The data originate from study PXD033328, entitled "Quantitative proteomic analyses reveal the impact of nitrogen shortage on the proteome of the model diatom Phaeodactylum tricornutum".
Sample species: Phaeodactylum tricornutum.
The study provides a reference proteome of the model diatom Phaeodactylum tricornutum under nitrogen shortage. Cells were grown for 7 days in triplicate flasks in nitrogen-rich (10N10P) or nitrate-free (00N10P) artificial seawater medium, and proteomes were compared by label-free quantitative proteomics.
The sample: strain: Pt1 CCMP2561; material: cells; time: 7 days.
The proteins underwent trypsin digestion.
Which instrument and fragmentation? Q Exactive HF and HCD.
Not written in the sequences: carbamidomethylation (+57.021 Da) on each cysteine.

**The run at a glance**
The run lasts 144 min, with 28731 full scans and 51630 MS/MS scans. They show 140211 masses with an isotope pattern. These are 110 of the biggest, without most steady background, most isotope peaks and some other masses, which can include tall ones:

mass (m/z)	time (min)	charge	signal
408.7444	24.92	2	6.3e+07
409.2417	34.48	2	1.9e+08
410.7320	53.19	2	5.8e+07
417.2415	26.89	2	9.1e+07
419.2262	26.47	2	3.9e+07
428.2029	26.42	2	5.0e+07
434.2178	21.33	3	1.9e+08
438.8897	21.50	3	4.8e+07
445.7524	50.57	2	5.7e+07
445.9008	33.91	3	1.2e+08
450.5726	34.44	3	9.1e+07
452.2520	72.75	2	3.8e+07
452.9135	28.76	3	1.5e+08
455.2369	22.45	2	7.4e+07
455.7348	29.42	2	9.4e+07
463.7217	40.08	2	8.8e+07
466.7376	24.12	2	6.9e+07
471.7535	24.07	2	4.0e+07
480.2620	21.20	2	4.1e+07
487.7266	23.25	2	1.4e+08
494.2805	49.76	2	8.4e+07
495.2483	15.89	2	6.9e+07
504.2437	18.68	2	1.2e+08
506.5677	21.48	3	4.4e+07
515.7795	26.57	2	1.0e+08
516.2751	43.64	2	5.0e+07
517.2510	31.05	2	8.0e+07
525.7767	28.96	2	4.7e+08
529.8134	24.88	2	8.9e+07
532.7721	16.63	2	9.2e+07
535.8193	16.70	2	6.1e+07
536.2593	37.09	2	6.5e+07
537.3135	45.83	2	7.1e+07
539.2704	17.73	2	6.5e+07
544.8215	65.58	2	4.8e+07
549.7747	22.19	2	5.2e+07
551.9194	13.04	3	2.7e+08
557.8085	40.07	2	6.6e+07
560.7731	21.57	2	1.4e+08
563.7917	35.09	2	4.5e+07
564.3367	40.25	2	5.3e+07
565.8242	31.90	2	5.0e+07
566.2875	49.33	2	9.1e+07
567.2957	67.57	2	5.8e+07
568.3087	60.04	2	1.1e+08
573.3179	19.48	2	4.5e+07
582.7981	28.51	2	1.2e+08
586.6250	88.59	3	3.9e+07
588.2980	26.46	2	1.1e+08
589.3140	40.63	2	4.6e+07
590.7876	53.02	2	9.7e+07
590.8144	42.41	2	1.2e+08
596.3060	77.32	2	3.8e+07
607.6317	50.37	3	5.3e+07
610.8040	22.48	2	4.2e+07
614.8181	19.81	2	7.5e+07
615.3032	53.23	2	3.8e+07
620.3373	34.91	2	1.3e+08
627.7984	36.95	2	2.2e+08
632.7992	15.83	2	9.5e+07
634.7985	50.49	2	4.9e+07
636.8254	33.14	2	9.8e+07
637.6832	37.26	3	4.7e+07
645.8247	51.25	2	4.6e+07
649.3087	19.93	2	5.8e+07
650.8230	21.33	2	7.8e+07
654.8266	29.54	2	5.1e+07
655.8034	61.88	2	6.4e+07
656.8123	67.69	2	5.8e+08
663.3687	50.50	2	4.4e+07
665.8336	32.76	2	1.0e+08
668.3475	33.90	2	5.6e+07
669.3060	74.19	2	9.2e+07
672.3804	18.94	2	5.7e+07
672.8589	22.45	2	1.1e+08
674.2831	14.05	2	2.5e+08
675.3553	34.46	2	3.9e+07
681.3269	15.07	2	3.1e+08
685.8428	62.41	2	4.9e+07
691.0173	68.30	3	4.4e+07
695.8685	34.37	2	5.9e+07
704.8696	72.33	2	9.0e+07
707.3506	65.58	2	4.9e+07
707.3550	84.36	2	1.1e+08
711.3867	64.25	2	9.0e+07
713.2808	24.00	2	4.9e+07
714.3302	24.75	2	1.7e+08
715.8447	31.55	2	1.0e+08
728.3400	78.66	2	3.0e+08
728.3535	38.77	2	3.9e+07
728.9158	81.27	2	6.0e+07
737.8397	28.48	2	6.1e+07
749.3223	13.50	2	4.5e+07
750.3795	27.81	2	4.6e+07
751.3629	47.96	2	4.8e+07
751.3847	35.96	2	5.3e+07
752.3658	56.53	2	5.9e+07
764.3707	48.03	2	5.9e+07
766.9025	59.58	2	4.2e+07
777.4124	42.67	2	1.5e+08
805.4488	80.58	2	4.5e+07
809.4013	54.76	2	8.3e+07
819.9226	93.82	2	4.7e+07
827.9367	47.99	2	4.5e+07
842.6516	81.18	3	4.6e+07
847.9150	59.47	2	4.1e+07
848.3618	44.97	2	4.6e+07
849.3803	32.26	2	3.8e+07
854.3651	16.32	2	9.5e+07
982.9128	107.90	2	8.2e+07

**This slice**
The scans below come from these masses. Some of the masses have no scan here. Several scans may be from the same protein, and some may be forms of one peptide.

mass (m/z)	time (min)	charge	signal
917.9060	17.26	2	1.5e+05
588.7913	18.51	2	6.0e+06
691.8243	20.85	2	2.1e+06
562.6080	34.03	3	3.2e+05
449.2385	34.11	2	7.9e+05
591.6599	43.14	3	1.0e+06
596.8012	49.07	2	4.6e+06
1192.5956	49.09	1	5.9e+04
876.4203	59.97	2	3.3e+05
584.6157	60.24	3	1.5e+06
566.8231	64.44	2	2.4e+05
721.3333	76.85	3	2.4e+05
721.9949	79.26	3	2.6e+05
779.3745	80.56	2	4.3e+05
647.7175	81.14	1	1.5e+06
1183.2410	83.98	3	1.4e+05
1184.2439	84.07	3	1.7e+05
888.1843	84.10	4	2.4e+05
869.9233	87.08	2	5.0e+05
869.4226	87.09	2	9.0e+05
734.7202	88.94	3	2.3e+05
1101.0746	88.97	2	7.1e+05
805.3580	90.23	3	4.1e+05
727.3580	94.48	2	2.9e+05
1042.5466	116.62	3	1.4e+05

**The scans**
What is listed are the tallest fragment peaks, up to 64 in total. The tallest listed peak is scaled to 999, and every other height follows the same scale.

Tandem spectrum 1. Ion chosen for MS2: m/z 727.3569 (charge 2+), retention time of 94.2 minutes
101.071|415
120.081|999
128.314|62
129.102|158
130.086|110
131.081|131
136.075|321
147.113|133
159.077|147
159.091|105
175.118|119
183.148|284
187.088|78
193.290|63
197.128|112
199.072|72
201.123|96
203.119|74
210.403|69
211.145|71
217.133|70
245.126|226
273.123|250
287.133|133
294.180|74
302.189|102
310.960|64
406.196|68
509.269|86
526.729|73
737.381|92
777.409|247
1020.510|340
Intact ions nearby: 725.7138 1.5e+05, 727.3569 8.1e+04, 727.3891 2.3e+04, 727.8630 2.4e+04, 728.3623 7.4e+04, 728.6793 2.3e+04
Interpreted peaks: y1 = 147.113; y2 = 294.180; y5 = 509.269; y7 = 737.381; y9 = 1020.510; b2 = 159.077; b3 = 287.133; y1-H2O = 129.102; y1-NH3 = 130.086; a2 = 131.081; internal-FP-CO = 217.133; internal-FP = 245.126; imm(Q) = 101.071; imm(F) = 120.081; imm(W) = 159.091
ID: SAQFPWLDGASFK
Match confidence: confident, 99%
Source protein: 3-isopropylmalate dehydratase (PHATRDRAFT_24772, B7FPZ8)

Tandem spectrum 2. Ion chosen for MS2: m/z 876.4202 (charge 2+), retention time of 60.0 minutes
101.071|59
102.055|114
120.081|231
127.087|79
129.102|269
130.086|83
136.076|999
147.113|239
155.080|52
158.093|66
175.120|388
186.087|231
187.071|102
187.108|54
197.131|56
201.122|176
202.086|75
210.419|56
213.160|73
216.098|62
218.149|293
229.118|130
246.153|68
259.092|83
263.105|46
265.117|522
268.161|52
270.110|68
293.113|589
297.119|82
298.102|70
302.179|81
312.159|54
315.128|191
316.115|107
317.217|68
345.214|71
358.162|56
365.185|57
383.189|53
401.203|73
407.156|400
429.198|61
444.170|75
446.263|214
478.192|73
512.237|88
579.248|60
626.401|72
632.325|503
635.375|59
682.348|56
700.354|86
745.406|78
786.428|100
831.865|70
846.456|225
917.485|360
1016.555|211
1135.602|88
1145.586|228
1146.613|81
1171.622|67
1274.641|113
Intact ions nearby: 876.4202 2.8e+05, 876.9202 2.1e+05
Interpreted peaks: y1 = 147.113; y2 = 218.149; y3 = 317.217; y4 = 446.263; y6 = 632.325; y7 = 745.406; y8 = 846.456; y9 = 917.485; y10 = 1016.555; y11 = 1145.586; y12 = 1274.641; b2 = 293.113; b3 = 407.156; b4 = 478.192; y1-H2O = 129.102; y1-NH3 = 130.086; y2-NH3 = 201.122; a2 = 265.117; internal-NA-CO = 158.093; internal-NA = 186.087; internal-GE = 187.071; internal-EV = 229.118; internal-EE = 259.092; internal-ENA-H2O = 297.119; internal-GEE-H2O = 298.102; internal-ENA = 315.128; internal-GEE = 316.115; internal-EEV = 358.162; internal-EVAT = 401.203; internal-AEEV = 429.198; internal-ENAE = 444.170; imm(E) = 102.055; imm(Y) = 136.076
ID: YENAEEVATIGEEVAK
Match confidence: confident, 99%
Source protein: 3-isopropylmalate dehydratase (PHATRDRAFT_24772, B7FPZ8)

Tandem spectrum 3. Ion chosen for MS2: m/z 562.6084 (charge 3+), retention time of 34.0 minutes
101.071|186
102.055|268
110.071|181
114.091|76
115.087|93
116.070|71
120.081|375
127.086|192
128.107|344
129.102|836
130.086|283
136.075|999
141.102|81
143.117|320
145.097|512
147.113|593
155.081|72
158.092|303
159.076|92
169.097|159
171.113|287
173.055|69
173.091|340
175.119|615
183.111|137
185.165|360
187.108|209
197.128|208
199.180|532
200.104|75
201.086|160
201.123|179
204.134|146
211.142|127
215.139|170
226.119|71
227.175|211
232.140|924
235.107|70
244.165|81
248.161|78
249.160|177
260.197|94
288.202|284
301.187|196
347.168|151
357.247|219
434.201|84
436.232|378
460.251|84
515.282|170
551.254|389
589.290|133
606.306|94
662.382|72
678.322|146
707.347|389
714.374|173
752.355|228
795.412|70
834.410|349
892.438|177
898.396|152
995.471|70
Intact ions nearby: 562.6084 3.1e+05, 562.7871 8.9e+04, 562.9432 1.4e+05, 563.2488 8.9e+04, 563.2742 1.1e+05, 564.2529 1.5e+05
Interpreted peaks: y1 = 175.119; y2 = 232.140; y3 = 347.168; y4 = 460.251; y5 = 589.290; y6 = 752.355; y8 = 995.471; b2 = 173.091; y1-NH3 = 158.092; b2-H2O = 155.081; a2 = 145.097; imm(Q) = 101.071; imm(E) = 102.055; imm(Y) = 136.075
ID: TAQYLNDKYELDGR
Match confidence: confident, 99%
Source protein: Deoxyribodipyrimidine photo-lyase (A0A8F7FB54)

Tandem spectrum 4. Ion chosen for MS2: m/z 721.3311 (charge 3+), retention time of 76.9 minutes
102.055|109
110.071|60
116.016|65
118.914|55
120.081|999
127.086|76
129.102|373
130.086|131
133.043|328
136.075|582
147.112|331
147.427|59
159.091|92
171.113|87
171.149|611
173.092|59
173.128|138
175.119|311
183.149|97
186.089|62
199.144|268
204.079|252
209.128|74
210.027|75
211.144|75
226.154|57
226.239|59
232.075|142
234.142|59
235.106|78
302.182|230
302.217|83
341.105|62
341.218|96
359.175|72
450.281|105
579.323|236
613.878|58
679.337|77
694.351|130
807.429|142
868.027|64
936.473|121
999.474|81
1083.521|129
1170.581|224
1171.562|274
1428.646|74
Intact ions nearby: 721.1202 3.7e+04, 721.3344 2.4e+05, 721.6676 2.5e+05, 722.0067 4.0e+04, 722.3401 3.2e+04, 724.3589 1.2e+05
Interpreted peaks: y1 = 147.112; y3 = 450.281; y4 = 579.323; y5 = 694.351; y6 = 807.429; y7 = 936.473; y9 = 1170.581; b2 = 199.144; b3 = 359.175; y1-H2O = 129.102; y1-NH3 = 130.086; a2 = 171.149; internal-AN = 186.089; internal-CA-CO = 204.079; internal-CA = 232.075; internal-FS = 235.106; imm(E) = 102.055; imm(F) = 120.081; imm(C(cam)) = 133.043
ID: VVCANGDEFSFEIDEFRK
Match confidence: confident, 99%
Source protein: 3-isopropylmalate dehydratase (PHATRDRAFT_24772, B7FPZ8)

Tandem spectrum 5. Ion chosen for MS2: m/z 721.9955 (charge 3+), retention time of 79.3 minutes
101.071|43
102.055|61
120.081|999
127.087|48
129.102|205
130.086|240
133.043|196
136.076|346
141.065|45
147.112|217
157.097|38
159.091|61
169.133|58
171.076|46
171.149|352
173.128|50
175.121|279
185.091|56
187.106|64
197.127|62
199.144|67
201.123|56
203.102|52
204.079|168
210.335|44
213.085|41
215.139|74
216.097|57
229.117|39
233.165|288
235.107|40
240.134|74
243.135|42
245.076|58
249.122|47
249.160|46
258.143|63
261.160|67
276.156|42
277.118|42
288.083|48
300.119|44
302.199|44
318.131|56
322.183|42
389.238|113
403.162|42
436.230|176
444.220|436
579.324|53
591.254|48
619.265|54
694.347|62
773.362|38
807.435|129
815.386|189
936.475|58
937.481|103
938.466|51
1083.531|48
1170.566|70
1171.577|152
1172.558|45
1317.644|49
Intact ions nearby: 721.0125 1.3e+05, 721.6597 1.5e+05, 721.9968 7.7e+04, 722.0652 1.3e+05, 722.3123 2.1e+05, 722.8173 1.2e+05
Interpreted peaks: y1 = 147.112; y4 = 579.324; y5 = 694.347; y6 = 807.435; y7 = 936.475; y8 = 1083.531; y9 = 1170.566; y10 = 1317.644; b2 = 199.144; y1-H2O = 129.102; y1-NH3 = 130.086; a2 = 171.149; internal-N(deam)GD = 288.083; imm(E) = 102.055; imm(F) = 120.081; imm(C(cam)) = 133.043; y7 isotope = 937.481; y9 isotope = 1171.577
ID: VVCAN(deam)GDEFSFEIDEFRK selected as M+1
Match confidence: probable, 90%
Source protein: 3-isopropylmalate dehydratase (PHATRDRAFT_24772, B7FPZ8)

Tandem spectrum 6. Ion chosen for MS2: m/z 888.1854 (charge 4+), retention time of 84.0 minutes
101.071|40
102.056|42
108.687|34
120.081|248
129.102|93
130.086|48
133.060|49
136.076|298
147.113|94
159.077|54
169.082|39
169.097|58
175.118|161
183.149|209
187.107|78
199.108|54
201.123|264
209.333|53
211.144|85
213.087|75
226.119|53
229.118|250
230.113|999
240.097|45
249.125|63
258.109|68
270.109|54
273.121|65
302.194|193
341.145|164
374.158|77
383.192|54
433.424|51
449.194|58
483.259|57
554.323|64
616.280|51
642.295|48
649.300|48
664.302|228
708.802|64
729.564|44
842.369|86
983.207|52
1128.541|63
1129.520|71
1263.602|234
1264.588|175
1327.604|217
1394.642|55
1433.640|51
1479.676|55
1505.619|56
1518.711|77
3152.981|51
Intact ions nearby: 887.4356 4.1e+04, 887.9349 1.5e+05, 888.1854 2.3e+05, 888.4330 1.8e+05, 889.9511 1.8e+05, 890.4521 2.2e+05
Interpreted peaks: y1 = 175.118; y6 = 642.295; y8 = 842.369; y12 = 1327.604; y12++ = 664.302; b2 = 229.118; y12-CH4SO = 1263.602; a2 = 201.123; internal-AEG-H2O = 240.097; internal-AEG = 258.109; internal-PQD = 341.145; internal-DVAP = 383.192; imm(Q) = 101.071; imm(E) = 102.056
ID: DIAPTVTWGTSPQDVAPITGNVPM(ox)IQAEGHDASR selected as M+2
Match confidence: possible, 55%
Runners-up: something unlisted [possible, 45%]
Source protein: 3-isopropylmalate dehydratase (PHATRDRAFT_24772, B7FPZ8), if the peptide is right

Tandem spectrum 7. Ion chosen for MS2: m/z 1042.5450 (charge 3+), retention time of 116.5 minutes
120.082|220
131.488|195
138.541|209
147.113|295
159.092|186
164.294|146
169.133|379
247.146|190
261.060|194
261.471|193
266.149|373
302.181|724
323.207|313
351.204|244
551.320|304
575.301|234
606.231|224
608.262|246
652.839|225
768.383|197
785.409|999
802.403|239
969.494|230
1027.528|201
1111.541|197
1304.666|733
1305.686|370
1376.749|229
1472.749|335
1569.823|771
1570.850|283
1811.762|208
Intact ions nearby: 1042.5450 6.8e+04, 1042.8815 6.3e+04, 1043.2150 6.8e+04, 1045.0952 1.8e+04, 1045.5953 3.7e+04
Interpreted peaks: y1 = 147.113; y5 = 575.301; y11 = 1304.666; y11++ = 652.839; y13 = 1472.749; y14 = 1569.823; y14++ = 785.409; b2 = 247.146; y9-NH3 = 1027.528; b7-H2O = 802.403; internal-PPA = 266.149; internal-PGPV = 351.204; internal-PGPVIS = 551.320; imm(F) = 120.082
ID: VFTTEELVSPGPVISPPAPYLENLDAEIK
Match confidence: possible, 60%
Runners-up: something unlisted [possible, 40%]
Source protein: 3-isopropylmalate dehydratase (PHATRDRAFT_24772, B7FPZ8), if the peptide is right

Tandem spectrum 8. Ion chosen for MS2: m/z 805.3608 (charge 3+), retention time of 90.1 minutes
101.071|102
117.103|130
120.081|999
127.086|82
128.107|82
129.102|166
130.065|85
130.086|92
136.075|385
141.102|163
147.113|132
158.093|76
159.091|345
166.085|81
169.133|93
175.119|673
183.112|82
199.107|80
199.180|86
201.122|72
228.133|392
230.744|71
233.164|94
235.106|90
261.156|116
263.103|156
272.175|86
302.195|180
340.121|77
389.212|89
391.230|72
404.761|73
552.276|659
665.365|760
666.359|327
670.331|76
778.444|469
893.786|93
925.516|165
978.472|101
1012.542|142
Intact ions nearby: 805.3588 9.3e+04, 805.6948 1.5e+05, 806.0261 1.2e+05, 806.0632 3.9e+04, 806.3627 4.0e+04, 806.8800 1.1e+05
Interpreted peaks: y1 = 175.119; y3 = 389.212; y4 = 552.276; y5 = 665.365; y6 = 778.444; y7 = 925.516; y8 = 1012.542; y1-NH3 = 158.093; a2 = 272.175; internal-SF = 235.106; imm(F) = 120.081; imm(Y) = 136.075; imm(W) = 159.091
ID: IWDDHM(ox)VDDDGSSFLIYVDR
Match confidence: probable, 90%
Source protein: 3-isopropylmalate dehydratase (PHATRDRAFT_24772, B7FPZ8)

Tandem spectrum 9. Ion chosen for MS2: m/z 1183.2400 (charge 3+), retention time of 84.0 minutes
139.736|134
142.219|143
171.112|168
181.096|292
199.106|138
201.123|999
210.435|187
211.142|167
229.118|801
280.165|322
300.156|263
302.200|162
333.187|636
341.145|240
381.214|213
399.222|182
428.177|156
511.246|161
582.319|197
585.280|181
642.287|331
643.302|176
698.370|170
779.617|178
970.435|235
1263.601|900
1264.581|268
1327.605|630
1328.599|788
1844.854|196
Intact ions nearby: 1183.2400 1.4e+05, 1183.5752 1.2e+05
Interpreted peaks: y3 = 333.187; y5 = 585.280; y6 = 642.287; y9 = 970.435; y12 = 1327.605; b2 = 229.118; b3 = 300.156; b7 = 698.370; y12-CH4SO = 1263.601; a2 = 201.123; internal-VA = 171.112; internal-PT-H2O = 181.096; internal-PT = 199.106; internal-PI = 211.142; internal-PQD = 341.145; internal-PTVT = 399.222; internal-SPQD = 428.177; internal-PQDVA = 511.246; y12 isotope = 1328.599
ID: DIAPTVTWGTSPQDVAPITGNVPM(ox)IQAEGHDASR
Match confidence: possible, 60%
Runners-up: something unlisted [possible, 40%]
Source protein: 3-isopropylmalate dehydratase (PHATRDRAFT_24772, B7FPZ8), if the peptide is right

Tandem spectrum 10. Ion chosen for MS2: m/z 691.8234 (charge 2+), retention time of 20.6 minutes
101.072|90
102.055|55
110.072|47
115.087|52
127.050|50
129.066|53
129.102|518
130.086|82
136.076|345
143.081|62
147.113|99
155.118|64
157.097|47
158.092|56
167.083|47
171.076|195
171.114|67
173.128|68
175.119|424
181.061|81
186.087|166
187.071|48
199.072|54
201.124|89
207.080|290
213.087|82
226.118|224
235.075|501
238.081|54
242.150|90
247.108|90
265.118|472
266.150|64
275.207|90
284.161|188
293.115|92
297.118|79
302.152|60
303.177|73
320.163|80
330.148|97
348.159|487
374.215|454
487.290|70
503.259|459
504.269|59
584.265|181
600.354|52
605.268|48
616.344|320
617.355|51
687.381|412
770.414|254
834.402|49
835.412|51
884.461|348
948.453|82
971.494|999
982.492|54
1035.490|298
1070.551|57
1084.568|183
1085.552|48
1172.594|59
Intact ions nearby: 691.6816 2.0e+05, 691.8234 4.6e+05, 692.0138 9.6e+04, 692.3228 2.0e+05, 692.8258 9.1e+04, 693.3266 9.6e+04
Interpreted peaks: y1 = 175.119; y3 = 303.177; y4 = 374.215; y5 = 503.259; y6 = 616.344; y7 = 687.381; y9 = 948.453; y10 = 1035.490; b2 = 235.075; b3 = 348.159; y1-NH3 = 158.092; y8-CH4SO = 770.414; y9-CH4SO = 884.461; y10-CH4SO = 971.494; b2-CH4SO = 171.076; b3-CH4SO = 284.161; b3-H2O = 330.148; a2 = 207.080; a3 = 320.163; imm(E) = 102.055
ID: M(ox)SISNM(ox)AIEAGAR
Match confidence: confident, 99%
Source protein: 3-isopropylmalate dehydratase (PHATRDRAFT_24772, B7FPZ8)

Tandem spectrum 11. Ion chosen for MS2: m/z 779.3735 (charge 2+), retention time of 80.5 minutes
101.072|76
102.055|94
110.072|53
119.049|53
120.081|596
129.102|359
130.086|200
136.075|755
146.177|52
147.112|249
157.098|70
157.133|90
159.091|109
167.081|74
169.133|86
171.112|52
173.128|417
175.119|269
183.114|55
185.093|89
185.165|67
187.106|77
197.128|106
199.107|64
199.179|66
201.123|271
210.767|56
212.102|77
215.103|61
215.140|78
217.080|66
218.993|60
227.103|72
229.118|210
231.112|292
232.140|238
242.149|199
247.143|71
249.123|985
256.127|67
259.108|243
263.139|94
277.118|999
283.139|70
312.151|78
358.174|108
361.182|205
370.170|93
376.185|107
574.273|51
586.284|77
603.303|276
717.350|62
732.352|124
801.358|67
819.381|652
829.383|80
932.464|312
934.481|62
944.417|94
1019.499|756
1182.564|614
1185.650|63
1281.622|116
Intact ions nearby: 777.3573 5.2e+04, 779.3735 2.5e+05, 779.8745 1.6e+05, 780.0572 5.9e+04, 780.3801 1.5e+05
Interpreted peaks: y1 = 175.119; y2 = 232.140; y3 = 361.182; y5 = 603.303; y6 = 732.352; y7 = 819.381; y8 = 932.464; y9 = 1019.499; y10 = 1182.564; y11 = 1281.622; b2 = 277.118; b3 = 376.185; y5-NH3 = 586.284; b2-H2O = 259.108; b3-H2O = 358.174; a1 = 102.055; a2 = 249.123; internal-SL-CO = 173.128; internal-SL-H2O = 183.114; internal-SL = 201.123; internal-SE = 217.080; internal-FV = 247.143; internal-VY = 263.139; imm(F) = 120.081; imm(Y) = 136.075
ID: EFVYSLSELEEGR
Match confidence: confident, 99%
Source protein: Deoxyribodipyrimidine photo-lyase (A0A8F7FB54)

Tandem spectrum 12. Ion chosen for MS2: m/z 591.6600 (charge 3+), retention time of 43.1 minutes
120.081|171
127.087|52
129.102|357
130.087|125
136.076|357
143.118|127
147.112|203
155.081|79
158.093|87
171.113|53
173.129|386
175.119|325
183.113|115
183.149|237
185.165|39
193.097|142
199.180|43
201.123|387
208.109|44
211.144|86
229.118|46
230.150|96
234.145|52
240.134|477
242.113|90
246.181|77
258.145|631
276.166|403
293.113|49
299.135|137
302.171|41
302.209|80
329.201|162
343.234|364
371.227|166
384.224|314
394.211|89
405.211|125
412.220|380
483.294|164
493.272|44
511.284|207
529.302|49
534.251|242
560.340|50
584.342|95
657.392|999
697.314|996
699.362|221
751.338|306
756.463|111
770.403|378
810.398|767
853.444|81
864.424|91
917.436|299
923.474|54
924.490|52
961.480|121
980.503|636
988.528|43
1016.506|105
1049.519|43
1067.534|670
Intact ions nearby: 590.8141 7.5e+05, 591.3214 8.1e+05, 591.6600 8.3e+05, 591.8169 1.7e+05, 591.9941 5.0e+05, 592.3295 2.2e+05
Interpreted peaks: y1 = 147.112; y2 = 246.181; y6 = 560.340; y7 = 657.392; y7++ = 329.201; y8 = 756.463; b6 = 584.342; b7 = 699.362; b8 = 770.403; b9 = 917.436; b10 = 1016.506; y1-H2O = 129.102; y1-NH3 = 130.087; y10-NH3++ = 493.272; b2-NH3 = 211.144; b9-CH4SO = 853.444; internal-SGL-H2O = 240.134; internal-PGS = 242.113; internal-SGL = 258.145; internal-PGSG = 299.135; internal-PGSGL = 412.220; internal-PGSGLV = 511.284
ID: KVAEGVDAM(ox)VVPGSGLVK selected as M+1
Match confidence: confident, 99%
Source protein: 3-isopropylmalate dehydratase (PHATRDRAFT_24772, B7FPZ8)

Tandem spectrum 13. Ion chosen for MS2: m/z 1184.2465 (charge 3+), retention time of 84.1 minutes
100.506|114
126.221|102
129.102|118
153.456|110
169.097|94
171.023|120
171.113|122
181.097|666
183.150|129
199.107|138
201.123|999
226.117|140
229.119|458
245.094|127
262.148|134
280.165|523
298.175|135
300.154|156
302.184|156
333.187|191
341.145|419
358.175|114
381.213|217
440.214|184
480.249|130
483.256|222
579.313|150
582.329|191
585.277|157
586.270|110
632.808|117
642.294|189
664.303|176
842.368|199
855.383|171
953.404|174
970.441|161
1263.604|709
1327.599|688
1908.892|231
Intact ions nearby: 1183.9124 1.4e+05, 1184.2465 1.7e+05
Interpreted peaks: y2 = 262.148; y3 = 333.187; y5 = 585.277; y6 = 642.294; y8 = 842.368; y9 = 970.441; y12 = 1327.599; y12++ = 664.303; y18 = 1908.892; b2 = 229.119; b3 = 300.154; y9-NH3 = 953.404; y12-CH4SO = 1263.604; b5-H2O = 480.249; b6-H2O = 579.313; a2 = 201.123; internal-AP = 169.097; internal-VA = 171.113; internal-PT-H2O = 181.097; internal-PT = 199.107; internal-PQ = 226.117; internal-PM(ox) = 245.094; internal-PTV-H2O = 280.165; internal-PTV = 298.175; internal-PQD = 341.145; internal-PM(ox)I = 358.175; internal-PQDV = 440.214; internal-PITGN = 483.256
ID: DIAPTVTWGTSPQDVAPITGNVPM(ox)IQAEGHDASR selected as M+3
Match confidence: probable, 90%
Source protein: 3-isopropylmalate dehydratase (PHATRDRAFT_24772, B7FPZ8)

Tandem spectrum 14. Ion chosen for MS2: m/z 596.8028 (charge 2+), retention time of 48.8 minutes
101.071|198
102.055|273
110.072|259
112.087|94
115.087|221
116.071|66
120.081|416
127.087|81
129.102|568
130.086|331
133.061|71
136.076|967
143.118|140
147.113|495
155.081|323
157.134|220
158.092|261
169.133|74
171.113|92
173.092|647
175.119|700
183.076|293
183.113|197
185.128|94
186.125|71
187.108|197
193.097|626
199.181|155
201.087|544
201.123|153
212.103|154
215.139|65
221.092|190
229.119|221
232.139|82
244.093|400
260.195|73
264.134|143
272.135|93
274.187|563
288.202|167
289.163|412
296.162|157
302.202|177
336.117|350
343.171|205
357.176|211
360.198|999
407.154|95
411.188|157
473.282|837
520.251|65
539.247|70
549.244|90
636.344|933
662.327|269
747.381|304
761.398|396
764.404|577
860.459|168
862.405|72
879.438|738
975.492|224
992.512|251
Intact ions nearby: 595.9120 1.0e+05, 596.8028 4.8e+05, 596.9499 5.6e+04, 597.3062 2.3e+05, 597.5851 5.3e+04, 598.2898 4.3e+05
Interpreted peaks: y1 = 175.119; y2 = 232.139; y3 = 289.163; y4 = 360.198; y5 = 473.282; y6 = 636.344; y7 = 764.404; y8 = 879.438; y9 = 992.512; b2 = 201.087; y1-NH3 = 158.092; y3-NH3 = 272.135; y4-NH3 = 343.171; y7-NH3 = 747.381; y8-NH3 = 862.405; y9-NH3 = 975.492; b2-H2O = 183.076; b3-H2O = 296.162; b4-H2O = 411.188; b5-H2O = 539.247; a1 = 102.055; a2 = 173.092; internal-AL-CO = 157.134; internal-AL = 185.128; internal-LD-CO = 201.123; internal-LD = 229.119; internal-DQ = 244.093; internal-LDQ = 357.176; internal-DQY = 407.154; imm(Q) = 101.071; imm(R-NH3) = 112.087; imm(Y) = 136.076
ID: EALDQYLAGGR
Match confidence: confident, 99%
Source protein: Cytochrome c-553 (pet J, Q8GTB5)

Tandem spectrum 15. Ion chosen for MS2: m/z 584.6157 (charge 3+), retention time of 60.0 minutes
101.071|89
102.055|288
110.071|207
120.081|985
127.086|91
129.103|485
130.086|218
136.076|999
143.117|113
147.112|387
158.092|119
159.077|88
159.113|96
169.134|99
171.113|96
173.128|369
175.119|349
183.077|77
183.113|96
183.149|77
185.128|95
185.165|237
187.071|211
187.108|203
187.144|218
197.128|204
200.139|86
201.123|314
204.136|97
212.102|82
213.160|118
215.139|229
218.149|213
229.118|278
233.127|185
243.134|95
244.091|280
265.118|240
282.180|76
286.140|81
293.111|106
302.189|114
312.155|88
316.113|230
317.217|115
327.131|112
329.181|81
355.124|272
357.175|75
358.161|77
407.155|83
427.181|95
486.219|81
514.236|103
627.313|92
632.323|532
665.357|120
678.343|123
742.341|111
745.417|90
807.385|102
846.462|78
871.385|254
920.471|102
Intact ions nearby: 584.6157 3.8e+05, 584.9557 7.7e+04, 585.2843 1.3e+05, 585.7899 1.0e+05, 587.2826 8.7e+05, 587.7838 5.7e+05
The same neutral mass as scan 2, at another charge and at about the same time. Shared peaks include that scan's b2, b3, y1, y2, y3, y6, y7 and y8.
Interpreted peaks: y1 = 147.112; y2 = 218.149; y3 = 317.217; y3++ = 159.113; y6 = 632.323; y7 = 745.417; y8 = 846.462; b2 = 293.111; b3 = 407.155; y1-H2O = 129.103; y1-NH3 = 130.086; y2-H2O = 200.139; y2-NH3 = 201.123; a2 = 265.118; internal-GEE = 316.113; internal-EEV = 358.161; imm(E) = 102.055; imm(Y) = 136.076
ID: YENAEEVATIGEEVAK
Match confidence: confident, 99%
Source protein: 3-isopropylmalate dehydratase (PHATRDRAFT_24772, B7FPZ8)

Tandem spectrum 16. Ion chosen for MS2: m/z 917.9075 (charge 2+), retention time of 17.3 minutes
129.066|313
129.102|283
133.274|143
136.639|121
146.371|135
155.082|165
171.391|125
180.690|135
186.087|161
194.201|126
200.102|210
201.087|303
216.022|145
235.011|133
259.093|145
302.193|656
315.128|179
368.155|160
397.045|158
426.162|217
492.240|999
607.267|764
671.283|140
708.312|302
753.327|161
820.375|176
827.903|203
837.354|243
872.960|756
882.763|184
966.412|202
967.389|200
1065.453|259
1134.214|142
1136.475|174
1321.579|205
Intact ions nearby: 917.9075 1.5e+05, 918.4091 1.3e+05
Interpreted peaks: y5 = 492.240; y6 = 607.267; y7 = 708.312; y8 = 837.354; y10 = 1065.453; y13 = 1321.579; b2 = 129.066; b3 = 200.102; y1-H2O = 129.102; b5-NH3 = 426.162; internal-NA = 186.087; internal-AE = 201.087; internal-EE = 259.093; internal-AEN = 315.128
ID: GAAENAANAVEETN(deam)GSSNK
Match confidence: confident, 98%
Source protein: Deoxyribodipyrimidine photo-lyase (A0A8F7FB54)

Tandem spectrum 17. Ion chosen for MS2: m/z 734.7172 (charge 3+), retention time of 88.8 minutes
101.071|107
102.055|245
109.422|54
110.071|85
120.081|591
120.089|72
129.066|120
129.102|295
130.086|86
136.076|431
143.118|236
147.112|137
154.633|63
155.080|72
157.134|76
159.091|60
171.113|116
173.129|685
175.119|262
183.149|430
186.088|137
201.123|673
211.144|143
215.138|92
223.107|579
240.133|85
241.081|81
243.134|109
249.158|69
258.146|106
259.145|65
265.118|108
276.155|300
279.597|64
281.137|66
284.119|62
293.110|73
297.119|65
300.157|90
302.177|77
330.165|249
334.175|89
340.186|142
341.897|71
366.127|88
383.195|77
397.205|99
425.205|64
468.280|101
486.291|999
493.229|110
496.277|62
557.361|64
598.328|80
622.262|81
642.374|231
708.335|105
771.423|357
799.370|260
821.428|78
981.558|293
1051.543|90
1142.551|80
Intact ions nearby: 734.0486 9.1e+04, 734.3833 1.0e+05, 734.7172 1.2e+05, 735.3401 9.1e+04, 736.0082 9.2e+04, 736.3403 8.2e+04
Interpreted peaks: y1 = 147.112; y2 = 276.155; y4 = 486.291; y6 = 642.374; y7 = 771.423; y9 = 981.558; b2 = 201.123; b3 = 330.165; b4 = 493.229; y1-H2O = 129.102; y1-NH3 = 130.086; y2-H2O = 258.146; y4-H2O = 468.280; a2 = 173.129; internal-IG-CO = 143.118; internal-IG = 171.113; internal-PL-CO = 183.149; internal-GQ = 186.088; internal-PL = 211.144; internal-LE-CO = 215.138; internal-LE = 243.134; internal-GLE = 300.157; internal-YIG = 334.175; internal-PLE = 340.186; internal-EGVP = 383.195; internal-PLEG = 397.205; internal-PLEGV = 496.277; imm(Q) = 101.071; imm(E) = 102.055; imm(Y) = 136.076
ID: SLEYIGLEEGQPLEGVPIEK selected as M+2
Match confidence: probable, 85%
Runners-up: something unlisted [unlikely, 15%]
Source protein: 3-isopropylmalate dehydratase (PHATRDRAFT_24772, B7FPZ8) (or a close relative)

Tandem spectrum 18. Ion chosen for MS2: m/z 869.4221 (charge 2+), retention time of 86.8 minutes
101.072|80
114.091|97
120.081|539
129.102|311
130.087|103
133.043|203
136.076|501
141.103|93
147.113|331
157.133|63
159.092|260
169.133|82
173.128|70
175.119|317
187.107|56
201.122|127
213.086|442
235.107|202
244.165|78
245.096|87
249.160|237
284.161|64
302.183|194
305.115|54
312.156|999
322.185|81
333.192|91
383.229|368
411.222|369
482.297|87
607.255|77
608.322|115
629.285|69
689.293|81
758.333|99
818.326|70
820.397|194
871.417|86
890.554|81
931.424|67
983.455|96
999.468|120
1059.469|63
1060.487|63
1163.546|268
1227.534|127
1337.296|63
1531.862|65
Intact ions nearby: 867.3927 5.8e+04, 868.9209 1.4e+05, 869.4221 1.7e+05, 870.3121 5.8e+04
Interpreted peaks: y1 = 147.113; y2 = 333.192; y5 = 608.322; y7 = 820.397; y8 = 983.455; y10 = 1227.534; b3 = 312.156; b4 = 411.222; y1-H2O = 129.102; y1-NH3 = 130.087; y10-CH4SO = 1163.546; a2 = 169.133; a3 = 284.161; a4 = 383.229; internal-PD = 213.086; internal-PM(ox) = 245.096; imm(F) = 120.081; imm(Y) = 136.076; imm(W) = 159.092
ID: VPDVVPM(ox)YPDAGFWK selected as M+1
Match confidence: confident, 99%
Source protein: 3-isopropylmalate dehydratase (PHATRDRAFT_24772, B7FPZ8)

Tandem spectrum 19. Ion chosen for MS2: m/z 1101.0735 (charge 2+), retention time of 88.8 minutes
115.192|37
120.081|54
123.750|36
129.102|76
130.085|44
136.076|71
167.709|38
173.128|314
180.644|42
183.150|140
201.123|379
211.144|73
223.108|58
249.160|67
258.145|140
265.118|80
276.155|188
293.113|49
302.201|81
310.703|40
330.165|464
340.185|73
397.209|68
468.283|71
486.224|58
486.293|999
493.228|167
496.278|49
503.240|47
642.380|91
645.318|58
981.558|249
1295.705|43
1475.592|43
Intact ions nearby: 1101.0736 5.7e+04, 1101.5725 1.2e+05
Interpreted peaks: y2 = 276.155; y4 = 486.293; y6 = 642.380; y9 = 981.558; b2 = 201.123; b3 = 330.165; b4 = 493.228; y1-H2O = 129.102; y1-NH3 = 130.085; y2-H2O = 258.145; y4-H2O = 468.283; b6-H2O = 645.318; a2 = 173.128; internal-PL-CO = 183.150; internal-PL = 211.144; internal-EY-CO = 265.118; internal-EY = 293.113; internal-PLE = 340.185; internal-PLEG = 397.209; internal-PLEGV = 496.278; imm(Y) = 136.076
ID: SLEYIGLEEGQPLEGVPIEK selected as M+1
Match confidence: probable, 90%
Source protein: 3-isopropylmalate dehydratase (PHATRDRAFT_24772, B7FPZ8) (or a close relative)

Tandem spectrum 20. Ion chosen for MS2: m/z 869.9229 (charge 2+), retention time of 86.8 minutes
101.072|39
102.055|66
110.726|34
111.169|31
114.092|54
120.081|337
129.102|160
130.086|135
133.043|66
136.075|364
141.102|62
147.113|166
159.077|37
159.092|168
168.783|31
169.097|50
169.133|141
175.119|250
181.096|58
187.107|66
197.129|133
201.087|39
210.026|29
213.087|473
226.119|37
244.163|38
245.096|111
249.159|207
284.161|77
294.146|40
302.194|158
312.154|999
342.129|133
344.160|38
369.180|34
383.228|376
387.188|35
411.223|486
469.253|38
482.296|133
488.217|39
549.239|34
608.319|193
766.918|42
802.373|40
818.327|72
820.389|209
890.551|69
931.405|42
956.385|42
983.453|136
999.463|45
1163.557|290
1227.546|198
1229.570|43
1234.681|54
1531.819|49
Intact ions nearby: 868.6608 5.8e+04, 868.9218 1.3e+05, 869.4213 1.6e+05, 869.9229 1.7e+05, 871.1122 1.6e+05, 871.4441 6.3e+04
Interpreted peaks: y1 = 147.113; y5 = 608.319; y7 = 820.389; y8 = 983.453; y10 = 1227.546; b2 = 197.129; b3 = 312.154; b4 = 411.223; y1-H2O = 129.102; y1-NH3 = 130.086; y7-H2O = 802.373; b3-H2O = 294.146; a2 = 169.133; a3 = 284.161; a4 = 383.228; internal-PD = 213.087; internal-PM(ox) = 245.096; imm(F) = 120.081; imm(Y) = 136.075; imm(W) = 159.092
ID: VPDVVPM(ox)YPDAGFWK selected as M+2
Match confidence: confident, 99%
Source protein: 3-isopropylmalate dehydratase (PHATRDRAFT_24772, B7FPZ8)

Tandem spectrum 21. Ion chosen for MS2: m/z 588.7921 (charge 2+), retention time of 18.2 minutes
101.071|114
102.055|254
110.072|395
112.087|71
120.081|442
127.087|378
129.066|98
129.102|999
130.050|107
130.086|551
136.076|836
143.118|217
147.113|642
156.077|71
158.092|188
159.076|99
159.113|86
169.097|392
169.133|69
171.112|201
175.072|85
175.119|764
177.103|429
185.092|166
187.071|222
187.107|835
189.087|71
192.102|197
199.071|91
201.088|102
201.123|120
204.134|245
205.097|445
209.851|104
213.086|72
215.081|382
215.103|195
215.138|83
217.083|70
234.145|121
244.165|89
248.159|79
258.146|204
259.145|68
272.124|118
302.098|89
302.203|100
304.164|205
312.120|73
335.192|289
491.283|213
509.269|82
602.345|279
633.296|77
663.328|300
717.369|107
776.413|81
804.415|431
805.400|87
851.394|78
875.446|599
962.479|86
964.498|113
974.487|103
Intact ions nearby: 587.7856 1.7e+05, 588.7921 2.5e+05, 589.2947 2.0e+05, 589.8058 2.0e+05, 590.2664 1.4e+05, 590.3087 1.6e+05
Interpreted peaks: y1 = 147.113; y2 = 234.145; y3 = 335.192; y5 = 491.283; y7 = 663.328; y8 = 776.413; y10 = 962.479; b2 = 215.103; b3 = 272.124; y1-H2O = 129.102; y1-NH3 = 130.086; a2 = 187.107; internal-GVT = 258.146; internal-DGE = 302.098; imm(E) = 102.055
ID: VDGELGDGVTSK
Match confidence: confident, 99%
Source protein: 3-isopropylmalate dehydratase (PHATRDRAFT_24772, B7FPZ8)

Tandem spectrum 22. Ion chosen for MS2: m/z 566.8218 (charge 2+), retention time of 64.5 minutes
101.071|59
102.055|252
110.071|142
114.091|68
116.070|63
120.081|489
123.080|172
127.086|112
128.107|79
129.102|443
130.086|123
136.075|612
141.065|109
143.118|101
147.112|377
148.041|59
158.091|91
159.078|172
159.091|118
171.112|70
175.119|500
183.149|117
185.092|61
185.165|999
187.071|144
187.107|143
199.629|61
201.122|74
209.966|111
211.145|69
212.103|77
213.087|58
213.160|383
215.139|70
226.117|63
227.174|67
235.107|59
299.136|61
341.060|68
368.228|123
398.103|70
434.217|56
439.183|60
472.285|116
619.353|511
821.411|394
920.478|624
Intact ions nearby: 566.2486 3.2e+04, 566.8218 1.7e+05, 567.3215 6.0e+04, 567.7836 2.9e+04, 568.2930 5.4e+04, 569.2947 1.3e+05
Interpreted peaks: y1 = 175.119; y4 = 472.285; y5 = 619.353; y7 = 821.411; y8 = 920.478; b2 = 213.160; y1-NH3 = 158.091; y3-NH3 = 368.228; a2 = 185.165; internal-PI-CO = 183.149; internal-SP = 185.092; internal-VS = 187.107; internal-PI = 211.145; internal-FS = 235.107; imm(F) = 120.081
ID: IVVSDFSPIR
Match confidence: confident, 99%
Source protein: Deoxyribodipyrimidine photo-lyase (A0A8F7FB54)

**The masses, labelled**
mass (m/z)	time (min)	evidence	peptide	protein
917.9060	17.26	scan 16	GAAENAANAVEETN(deam)GSSNK	Deoxyribodipyrimidine photo-lyase (A0A8F7FB54)
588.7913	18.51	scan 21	VDGELGDGVTSK	3-isopropylmalate dehydratase (B7FPZ8)
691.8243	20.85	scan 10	M(ox)SISNM(ox)AIEAGAR	3-isopropylmalate dehydratase (B7FPZ8)
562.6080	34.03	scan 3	TAQYLNDKYELDGR	Deoxyribodipyrimidine photo-lyase (A0A8F7FB54)
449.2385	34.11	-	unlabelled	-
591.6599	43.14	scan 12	KVAEGVDAM(ox)VVPGSGLVK selected as M+1	3-isopropylmalate dehydratase (B7FPZ8)
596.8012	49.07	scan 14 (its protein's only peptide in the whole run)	EALDQYLAGGR	pet J (rests on one peptide)
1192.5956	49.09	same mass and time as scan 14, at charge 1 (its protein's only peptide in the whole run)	EALDQYLAGGR	pet J (rests on one peptide)
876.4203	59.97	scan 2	YENAEEVATIGEEVAK	3-isopropylmalate dehydratase (B7FPZ8)
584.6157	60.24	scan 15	YENAEEVATIGEEVAK	3-isopropylmalate dehydratase (B7FPZ8)
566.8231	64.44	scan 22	IVVSDFSPIR	Deoxyribodipyrimidine photo-lyase (A0A8F7FB54)
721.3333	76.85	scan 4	VVCANGDEFSFEIDEFRK	3-isopropylmalate dehydratase (B7FPZ8)
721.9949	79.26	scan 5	VVCAN(deam)GDEFSFEIDEFRK selected as M+1	3-isopropylmalate dehydratase (B7FPZ8)
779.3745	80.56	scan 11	EFVYSLSELEEGR	Deoxyribodipyrimidine photo-lyase (A0A8F7FB54)
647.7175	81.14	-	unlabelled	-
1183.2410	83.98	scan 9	DIAPTVTWGTSPQDVAPITGNVPM(ox)IQAEGHDASR (uncertain)	3-isopropylmalate dehydratase (B7FPZ8), if the peptide is right
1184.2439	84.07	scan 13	DIAPTVTWGTSPQDVAPITGNVPM(ox)IQAEGHDASR selected as M+3	3-isopropylmalate dehydratase (B7FPZ8)
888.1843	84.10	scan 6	DIAPTVTWGTSPQDVAPITGNVPM(ox)IQAEGHDASR selected as M+2 (uncertain)	3-isopropylmalate dehydratase (B7FPZ8), if the peptide is right
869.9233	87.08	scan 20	VPDVVPM(ox)YPDAGFWK selected as M+2	3-isopropylmalate dehydratase (B7FPZ8)
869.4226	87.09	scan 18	VPDVVPM(ox)YPDAGFWK selected as M+1	3-isopropylmalate dehydratase (B7FPZ8)
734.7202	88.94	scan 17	SLEYIGLEEGQPLEGVPIEK selected as M+2	3-isopropylmalate dehydratase (B7FPZ8) (or a close relative)
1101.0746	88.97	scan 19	SLEYIGLEEGQPLEGVPIEK selected as M+1	3-isopropylmalate dehydratase (B7FPZ8) (or a close relative)
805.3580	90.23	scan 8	IWDDHM(ox)VDDDGSSFLIYVDR	3-isopropylmalate dehydratase (B7FPZ8)
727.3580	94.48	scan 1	SAQFPWLDGASFK	3-isopropylmalate dehydratase (B7FPZ8)
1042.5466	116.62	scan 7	VFTTEELVSPGPVISPPAPYLENLDAEIK (uncertain)	3-isopropylmalate dehydratase (B7FPZ8), if the peptide is right

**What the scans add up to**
- Scans 1, 2, 4, 5, 8, 10, 12, 13, 15, 17, 18, 19, 20 and 21: 10 peptides of 3-isopropylmalate dehydratase (PHATRDRAFT_24772, B7FPZ8). These scans cover residues 47-66, 213-224, 260-272, 326-359, 366-385, 410-427, 612-627, 723-740 and 768-795 of its 801 residues. 1 of the peptides could also come from a close relative. Scans 6, 7 and 9 may belong here too.
- Scans 3, 11, 16 and 22: 4 peptides of Deoxyribodipyrimidine photo-lyase (A0A8F7FB54). These scans cover residues 226-235, 446-458, 502-515 and 567-585 of its 602 residues.